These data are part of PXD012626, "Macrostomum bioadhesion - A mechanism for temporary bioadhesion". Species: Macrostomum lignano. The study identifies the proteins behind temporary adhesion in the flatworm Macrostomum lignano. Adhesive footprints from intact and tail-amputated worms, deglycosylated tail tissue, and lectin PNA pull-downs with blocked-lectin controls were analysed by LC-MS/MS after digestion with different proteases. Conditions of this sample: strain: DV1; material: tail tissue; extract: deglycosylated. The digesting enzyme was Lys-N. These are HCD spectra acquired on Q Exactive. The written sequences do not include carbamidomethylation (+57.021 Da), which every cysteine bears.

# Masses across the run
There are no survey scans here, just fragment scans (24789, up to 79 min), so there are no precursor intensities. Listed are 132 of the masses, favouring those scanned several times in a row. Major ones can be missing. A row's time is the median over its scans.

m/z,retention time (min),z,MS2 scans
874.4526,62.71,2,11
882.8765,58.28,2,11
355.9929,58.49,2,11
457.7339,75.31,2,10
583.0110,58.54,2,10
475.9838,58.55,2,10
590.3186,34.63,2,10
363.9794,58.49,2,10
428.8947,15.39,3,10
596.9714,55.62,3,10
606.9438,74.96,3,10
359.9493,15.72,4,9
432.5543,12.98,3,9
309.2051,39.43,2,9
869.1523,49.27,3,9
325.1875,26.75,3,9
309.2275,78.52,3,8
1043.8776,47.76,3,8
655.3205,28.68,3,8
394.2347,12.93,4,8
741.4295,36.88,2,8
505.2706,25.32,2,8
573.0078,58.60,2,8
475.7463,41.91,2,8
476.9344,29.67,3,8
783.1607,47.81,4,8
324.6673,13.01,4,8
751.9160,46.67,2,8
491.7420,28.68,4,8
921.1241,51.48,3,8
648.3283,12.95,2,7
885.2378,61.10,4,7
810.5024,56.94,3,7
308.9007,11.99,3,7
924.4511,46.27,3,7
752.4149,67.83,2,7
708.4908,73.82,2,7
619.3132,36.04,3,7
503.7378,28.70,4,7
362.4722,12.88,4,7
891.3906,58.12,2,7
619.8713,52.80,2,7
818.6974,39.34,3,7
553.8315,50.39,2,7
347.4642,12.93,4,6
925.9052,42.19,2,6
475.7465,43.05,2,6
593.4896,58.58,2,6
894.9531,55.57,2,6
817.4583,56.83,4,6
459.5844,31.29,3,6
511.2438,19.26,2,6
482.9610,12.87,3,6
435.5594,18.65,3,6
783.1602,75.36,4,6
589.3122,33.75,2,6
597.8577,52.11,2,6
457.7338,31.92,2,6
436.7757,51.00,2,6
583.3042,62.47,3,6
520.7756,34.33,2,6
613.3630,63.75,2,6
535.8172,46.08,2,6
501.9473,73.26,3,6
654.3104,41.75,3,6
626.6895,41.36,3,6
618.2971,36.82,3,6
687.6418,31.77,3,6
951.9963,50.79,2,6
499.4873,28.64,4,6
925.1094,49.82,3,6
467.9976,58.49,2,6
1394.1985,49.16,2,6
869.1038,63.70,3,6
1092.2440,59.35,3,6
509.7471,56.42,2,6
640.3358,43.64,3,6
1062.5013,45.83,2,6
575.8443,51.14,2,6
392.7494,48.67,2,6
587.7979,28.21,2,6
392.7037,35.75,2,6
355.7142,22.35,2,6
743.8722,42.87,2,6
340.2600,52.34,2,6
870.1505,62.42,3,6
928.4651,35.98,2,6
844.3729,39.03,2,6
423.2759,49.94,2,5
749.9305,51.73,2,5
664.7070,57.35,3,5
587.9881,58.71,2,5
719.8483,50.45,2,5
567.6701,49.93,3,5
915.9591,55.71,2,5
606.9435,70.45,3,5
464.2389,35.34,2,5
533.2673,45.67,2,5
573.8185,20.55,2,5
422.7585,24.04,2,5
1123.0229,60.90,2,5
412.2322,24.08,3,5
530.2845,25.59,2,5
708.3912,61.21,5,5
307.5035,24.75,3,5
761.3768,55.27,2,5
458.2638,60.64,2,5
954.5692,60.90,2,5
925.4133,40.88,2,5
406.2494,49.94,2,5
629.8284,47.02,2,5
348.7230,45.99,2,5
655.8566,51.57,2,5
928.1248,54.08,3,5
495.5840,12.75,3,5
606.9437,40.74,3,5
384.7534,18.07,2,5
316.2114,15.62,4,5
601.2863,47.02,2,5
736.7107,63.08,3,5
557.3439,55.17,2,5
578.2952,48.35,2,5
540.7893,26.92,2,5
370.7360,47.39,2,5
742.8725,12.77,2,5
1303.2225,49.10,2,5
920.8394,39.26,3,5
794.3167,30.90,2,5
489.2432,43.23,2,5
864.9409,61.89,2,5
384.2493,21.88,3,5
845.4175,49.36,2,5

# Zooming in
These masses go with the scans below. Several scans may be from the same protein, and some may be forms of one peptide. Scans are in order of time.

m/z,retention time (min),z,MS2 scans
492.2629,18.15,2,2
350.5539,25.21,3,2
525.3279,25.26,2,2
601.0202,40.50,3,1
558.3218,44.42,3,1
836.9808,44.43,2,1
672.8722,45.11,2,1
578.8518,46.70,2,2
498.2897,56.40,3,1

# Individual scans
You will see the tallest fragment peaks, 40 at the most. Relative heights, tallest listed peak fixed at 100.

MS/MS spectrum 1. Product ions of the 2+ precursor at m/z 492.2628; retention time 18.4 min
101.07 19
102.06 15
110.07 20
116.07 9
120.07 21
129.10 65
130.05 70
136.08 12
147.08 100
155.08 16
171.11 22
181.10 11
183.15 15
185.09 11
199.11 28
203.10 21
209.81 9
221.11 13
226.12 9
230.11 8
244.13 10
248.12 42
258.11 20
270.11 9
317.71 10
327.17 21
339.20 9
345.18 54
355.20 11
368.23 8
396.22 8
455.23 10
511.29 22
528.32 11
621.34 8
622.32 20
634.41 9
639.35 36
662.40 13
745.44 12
Possible peptides:
#1 KPDIANPTGA (probable, 85%)
From: Dynein heavy chain 5, axonemal (A0A1I8IQE7)
Marked peaks: y2 at 147.08 | y3 at 248.12 | y4 at 345.18 | b6 at 639.35 | y3-H2O at 230.11 | y4-H2O at 327.17 | b6-H2O at 621.34 | b6-NH3 at 622.32 | int(IANP) at 396.22

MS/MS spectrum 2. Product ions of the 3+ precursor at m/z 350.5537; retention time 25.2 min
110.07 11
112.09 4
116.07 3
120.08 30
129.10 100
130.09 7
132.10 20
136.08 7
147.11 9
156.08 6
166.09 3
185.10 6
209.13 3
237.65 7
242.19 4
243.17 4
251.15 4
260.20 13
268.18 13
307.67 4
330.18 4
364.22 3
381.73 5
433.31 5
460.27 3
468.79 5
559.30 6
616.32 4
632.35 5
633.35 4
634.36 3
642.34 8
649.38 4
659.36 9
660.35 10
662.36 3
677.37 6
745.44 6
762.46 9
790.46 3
Possible peptides:
#1 KRFSGTIKL (probable, 90%)
From: Large ribosomal subunit protein uL1 (A0A1I8HH08)
Marked peaks: y1 at 132.10 | y2 at 260.20 | b6 at 677.37 | b7 at 790.46 | y2-H2O at 242.19 | y2-NH3 at 243.17 | b2-NH3 at 268.18 | b4-H2O++ at 251.15 | b5-NH3 at 559.30 | b6-H2O at 659.36 | b6-NH3 at 660.35 | b6-H2O++ at 330.18 | a6 at 649.38 | a7 at 762.46 | Imm-R-NH3 at 112.09 | Imm-F at 120.08

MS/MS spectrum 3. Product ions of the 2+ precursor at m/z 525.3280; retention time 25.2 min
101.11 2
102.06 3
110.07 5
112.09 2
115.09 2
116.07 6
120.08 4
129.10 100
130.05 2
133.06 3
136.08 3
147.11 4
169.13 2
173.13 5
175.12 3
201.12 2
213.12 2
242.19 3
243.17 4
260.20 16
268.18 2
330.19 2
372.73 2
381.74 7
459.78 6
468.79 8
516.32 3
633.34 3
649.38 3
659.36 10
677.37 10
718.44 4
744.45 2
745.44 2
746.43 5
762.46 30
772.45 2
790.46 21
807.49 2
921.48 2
The same neutral mass as scan 2, in a different charge state and at about the same time. Recurring here: that scan's b6, b7 and y2.
Possible peptides:
#1 KRFSGTIKL (probable, 90%)
From: Large ribosomal subunit protein uL1 (A0A1I8HH08)
Marked peaks: y2 at 260.20 | b6 at 677.37 | b7 at 790.46 | b8++ at 459.78 | y2-H2O at 242.19 | y2-NH3 at 243.17 | b2-NH3 at 268.18 | b6-H2O at 659.36 | b6-H2O++ at 330.19 | b7-H2O at 772.45 | a1 at 101.11 | a6 at 649.38 | a7 at 762.46 | parent-H2O++ at 516.32 | Imm-R-NH3 at 112.09 | Imm-F at 120.08

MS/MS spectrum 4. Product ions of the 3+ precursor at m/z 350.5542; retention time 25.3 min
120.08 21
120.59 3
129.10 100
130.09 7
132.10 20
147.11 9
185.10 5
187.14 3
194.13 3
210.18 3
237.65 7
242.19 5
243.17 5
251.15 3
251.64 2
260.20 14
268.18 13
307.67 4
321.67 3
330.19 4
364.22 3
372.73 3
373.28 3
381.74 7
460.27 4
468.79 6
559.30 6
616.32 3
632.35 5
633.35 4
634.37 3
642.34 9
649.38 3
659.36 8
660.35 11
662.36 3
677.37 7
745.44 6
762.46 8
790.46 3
The same neutral mass as scan 3, in a different charge state and at about the same time. Shared peaks include that scan's b6, b7 and y2.
Possible peptides:
#1 KRFSGTIKL (probable, 90%)
From: Large ribosomal subunit protein uL1 (A0A1I8HH08)
Marked peaks: y1 at 132.10 | y2 at 260.20 | y3 at 373.28 | y3++ at 187.14 | b6 at 677.37 | b7 at 790.46 | y2-H2O at 242.19 | y2-NH3 at 243.17 | b2-NH3 at 268.18 | b4-H2O++ at 251.15 | b4-NH3++ at 251.64 | b5-NH3 at 559.30 | b6-H2O at 659.36 | b6-NH3 at 660.35 | b6-H2O++ at 330.19 | a6 at 649.38 | a7 at 762.46 | Imm-F at 120.08

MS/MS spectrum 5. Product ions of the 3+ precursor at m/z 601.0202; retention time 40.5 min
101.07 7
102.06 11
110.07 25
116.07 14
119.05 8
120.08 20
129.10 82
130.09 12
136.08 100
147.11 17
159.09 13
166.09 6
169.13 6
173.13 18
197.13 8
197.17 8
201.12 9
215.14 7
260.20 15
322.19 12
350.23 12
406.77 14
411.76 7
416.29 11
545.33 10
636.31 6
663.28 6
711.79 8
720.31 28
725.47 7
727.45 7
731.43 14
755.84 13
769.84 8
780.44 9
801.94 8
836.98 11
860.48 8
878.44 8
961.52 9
Possible peptides:
#1 KLSREILTESVEGVLK (secure, 99%)
From: Large ribosomal subunit protein uL1 (A0A1I8HH08)
Marked peaks: y1 at 147.11 | y2 at 260.20 | y4 at 416.29 | y5 at 545.33 | y7 at 731.43 | y8 at 860.48 | y9 at 961.52 | y14++ at 780.44 | y15++ at 836.98 | b6 at 727.45 | y1-H2O at 129.10 | y1-NH3 at 130.09 | b7-H2O++ at 411.76 | Imm-E at 102.06

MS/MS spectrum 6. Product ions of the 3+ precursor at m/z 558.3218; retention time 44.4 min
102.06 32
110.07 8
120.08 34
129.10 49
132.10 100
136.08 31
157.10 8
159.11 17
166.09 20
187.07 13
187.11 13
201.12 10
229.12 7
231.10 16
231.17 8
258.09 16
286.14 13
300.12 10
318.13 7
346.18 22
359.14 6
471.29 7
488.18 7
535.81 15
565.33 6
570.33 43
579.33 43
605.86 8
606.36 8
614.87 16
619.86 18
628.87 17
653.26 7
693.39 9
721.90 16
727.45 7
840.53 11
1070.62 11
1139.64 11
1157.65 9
Possible peptides:
#1 KLSREILTESVEGVL (secure, 99%)
From: Large ribosomal subunit protein uL1 (A0A1I8HH08)
Marked peaks: y1 at 132.10 | y2 at 231.17 | b6 at 727.45 | b7 at 840.53 | b8++ at 471.29 | b9 at 1070.62 | b9++ at 535.81 | b10 at 1157.65 | b10++ at 579.33 | b11++ at 628.87 | b12++ at 693.39 | b13++ at 721.90 | b10-H2O at 1139.64 | b10-H2O++ at 570.33 | b11-H2O++ at 619.86 | int(GV-CO) at 129.10 | int(GV) at 157.10 | int(SV-CO) at 159.11 | int(EG) at 187.07 | int(SV) at 187.11 | int(LS) at 201.12 | int(VE) at 229.12 | int(TE) at 231.10 | int(VEG) at 286.14 | int(TES-H2O) at 300.12 | int(TES) at 318.13 | Imm-E at 102.06

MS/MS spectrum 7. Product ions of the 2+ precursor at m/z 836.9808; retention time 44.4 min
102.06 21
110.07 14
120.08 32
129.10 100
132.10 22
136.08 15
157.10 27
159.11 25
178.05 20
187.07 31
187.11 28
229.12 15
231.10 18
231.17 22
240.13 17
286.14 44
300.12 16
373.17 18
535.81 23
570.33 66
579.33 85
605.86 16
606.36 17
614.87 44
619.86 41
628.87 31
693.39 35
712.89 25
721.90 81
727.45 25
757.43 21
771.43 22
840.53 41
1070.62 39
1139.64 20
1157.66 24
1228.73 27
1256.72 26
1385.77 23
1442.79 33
Same neutral mass as scan 6, in a different charge state and at about the same time. The peaks in common include scan 6's b9++, b10, b10++, b11++, b12++, b13++, y1 and y2.
Possible peptides:
#1 KLSREILTESVEGVL (secure, 99%)
From: Large ribosomal subunit protein uL1 (A0A1I8HH08)
Marked peaks: y1 at 132.10 | y2 at 231.17 | b6 at 727.45 | b7 at 840.53 | b9 at 1070.62 | b9++ at 535.81 | b10 at 1157.66 | b10++ at 579.33 | b11 at 1256.72 | b11++ at 628.87 | b12 at 1385.77 | b12++ at 693.39 | b13 at 1442.79 | b13++ at 721.90 | b14++ at 771.43 | b10-H2O at 1139.64 | b10-H2O++ at 570.33 | b11-H2O++ at 619.86 | b13-H2O++ at 712.89 | a11 at 1228.73 | int(GV-CO) at 129.10 | int(GV) at 157.10 | int(SV-CO) at 159.11 | int(EG) at 187.07 | int(SV) at 187.11 | int(VE) at 229.12 | int(TE) at 231.10 | int(VEG) at 286.14 | int(SVEG) at 373.17 | Imm-E at 102.06

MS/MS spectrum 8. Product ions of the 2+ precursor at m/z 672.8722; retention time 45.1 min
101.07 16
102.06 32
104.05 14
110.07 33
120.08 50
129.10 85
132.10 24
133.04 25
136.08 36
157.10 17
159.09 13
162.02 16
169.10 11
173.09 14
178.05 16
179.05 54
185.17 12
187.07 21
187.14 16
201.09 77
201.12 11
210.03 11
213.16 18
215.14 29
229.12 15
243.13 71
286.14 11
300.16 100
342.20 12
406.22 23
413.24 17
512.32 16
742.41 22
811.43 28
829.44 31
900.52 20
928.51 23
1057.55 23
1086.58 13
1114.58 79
Compared with scan 6, the neutral mass is about 328.21 Da lighter. The peaks in common include scan 6's y1. Shifted by that mass: scan 6's b7 to 512.32 (b4 here), b9 to 742.41 (b6 here), b10 to 829.44 (b7 here).
Possible peptides:
#1 REILTESVEGVL (secure, 99%)
From: Large ribosomal subunit protein uL1 (A0A1I8HH08)
Marked peaks: y1 at 132.10 | b4 at 512.32 | b6 at 742.41 | b7 at 829.44 | b8 at 928.51 | b9 at 1057.55 | b10 at 1114.58 | y2-H2O at 213.16 | b7-H2O at 811.43 | b7-H2O++ at 406.22 | a8 at 900.52 | a10 at 1086.58 | int(VEG) at 286.14 | Imm-E at 102.06

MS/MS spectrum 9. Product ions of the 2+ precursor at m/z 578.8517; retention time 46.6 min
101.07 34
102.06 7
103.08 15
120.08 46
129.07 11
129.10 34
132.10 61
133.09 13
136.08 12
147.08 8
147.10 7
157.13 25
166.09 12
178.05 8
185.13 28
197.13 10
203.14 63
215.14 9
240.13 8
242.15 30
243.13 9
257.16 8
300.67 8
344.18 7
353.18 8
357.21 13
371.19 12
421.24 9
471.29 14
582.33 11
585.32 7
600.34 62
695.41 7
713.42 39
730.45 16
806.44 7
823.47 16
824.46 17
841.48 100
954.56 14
Possible peptides:
#1 KQTIELQIAL (secure, 99%)
From: Large ribosomal subunit protein uL1 (A0A1I8HH08)
Marked peaks: y1 at 132.10 | y2 at 203.14 | b2 at 257.16 | b4 at 471.29 | b5 at 600.34 | b5++ at 300.67 | b6 at 713.42 | b6++ at 357.21 | b7 at 841.48 | b7++ at 421.24 | b8 at 954.56 | y2-H2O at 185.13 | b2-NH3 at 240.13 | b5-H2O at 582.33 | b6-H2O at 695.41 | b7-H2O at 823.47 | b7-NH3 at 824.46 | int(TI-H2O) at 197.13 | int(TI) at 215.14 | int(LQ) at 242.15 | int(IE) at 243.13 | int(TIE) at 344.18 | int(ELQ-H2O) at 353.18 | int(ELQ) at 371.19 | Imm-Q at 101.07 | Imm-E at 102.06

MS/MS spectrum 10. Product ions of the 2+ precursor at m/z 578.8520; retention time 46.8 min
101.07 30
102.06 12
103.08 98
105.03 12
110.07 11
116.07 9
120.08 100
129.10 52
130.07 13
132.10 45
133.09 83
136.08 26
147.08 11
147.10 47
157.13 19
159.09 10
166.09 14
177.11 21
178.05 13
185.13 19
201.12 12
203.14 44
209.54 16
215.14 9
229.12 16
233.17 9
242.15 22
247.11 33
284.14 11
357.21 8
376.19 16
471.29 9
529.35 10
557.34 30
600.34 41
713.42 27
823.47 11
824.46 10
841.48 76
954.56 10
The same precursor as scan 9 and at about the same time. Shared peaks include scan 9's b4, b5, b6, b6++, b7, b8, y1 and y2.
Possible peptides:
#1 KQTIELQIAL (secure, 99%)
From: Large ribosomal subunit protein uL1 (A0A1I8HH08)
Marked peaks: y1 at 132.10 | y2 at 203.14 | b4 at 471.29 | b5 at 600.34 | b6 at 713.42 | b6++ at 357.21 | b7 at 841.48 | b8 at 954.56 | y2-H2O at 185.13 | b7-H2O at 823.47 | b7-NH3 at 824.46 | Imm-Q at 101.07 | Imm-E at 102.06

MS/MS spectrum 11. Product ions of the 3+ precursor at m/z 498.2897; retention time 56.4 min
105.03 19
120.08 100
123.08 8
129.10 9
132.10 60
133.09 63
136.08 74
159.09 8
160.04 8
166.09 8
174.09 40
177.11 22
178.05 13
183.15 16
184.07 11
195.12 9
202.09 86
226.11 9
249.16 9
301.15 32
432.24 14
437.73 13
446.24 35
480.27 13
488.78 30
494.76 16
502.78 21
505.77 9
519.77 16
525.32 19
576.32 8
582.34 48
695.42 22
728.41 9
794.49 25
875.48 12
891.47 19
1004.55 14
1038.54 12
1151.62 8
Possible peptides:
#1 KRTDLNYIFPLL (probable, 90%)
From: Dynein heavy chain 5, axonemal (A0A1I8IQE7)
Marked peaks: y1 at 132.10 | b6 at 728.41 | b7 at 891.47 | b7++ at 446.24 | b8 at 1004.55 | b8++ at 502.78 | b9 at 1151.62 | b9++ at 576.32 | b7-NH3++ at 437.73 | Imm-F at 120.08 | Imm-Y at 136.08

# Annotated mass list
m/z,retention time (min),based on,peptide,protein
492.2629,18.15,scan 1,KPDIANPTGA,"Dynein heavy chain 5, axonemal (A0A1I8IQE7)"
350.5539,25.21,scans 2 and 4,KRFSGTIKL,Large ribosomal subunit protein uL1 (A0A1I8HH08)
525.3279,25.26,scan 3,KRFSGTIKL,Large ribosomal subunit protein uL1 (A0A1I8HH08)
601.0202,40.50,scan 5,KLSREILTESVEGVLK,Large ribosomal subunit protein uL1 (A0A1I8HH08)
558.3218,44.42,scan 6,KLSREILTESVEGVL,Large ribosomal subunit protein uL1 (A0A1I8HH08)
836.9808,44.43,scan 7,KLSREILTESVEGVL,Large ribosomal subunit protein uL1 (A0A1I8HH08)
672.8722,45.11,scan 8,REILTESVEGVL,Large ribosomal subunit protein uL1 (A0A1I8HH08)
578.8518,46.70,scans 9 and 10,KQTIELQIAL,Large ribosomal subunit protein uL1 (A0A1I8HH08)
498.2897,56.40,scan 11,KRTDLNYIFPLL,"Dynein heavy chain 5, axonemal (A0A1I8IQE7)"

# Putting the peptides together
- Scans 1 and 11: 2 peptides of Dynein heavy chain 5, axonemal (A0A1I8IQE7). These scans cover residues 289-298 and 4722-4733 of its 4755 residues.
- Scans 2, 3, 4, 5, 6, 7, 8, 9 and 10: 5 peptides of Large ribosomal subunit protein uL1 (A0A1I8HH08). These scans cover residues 2074-2089, 2099-2108 and 2117-2125 of its 2901 residues.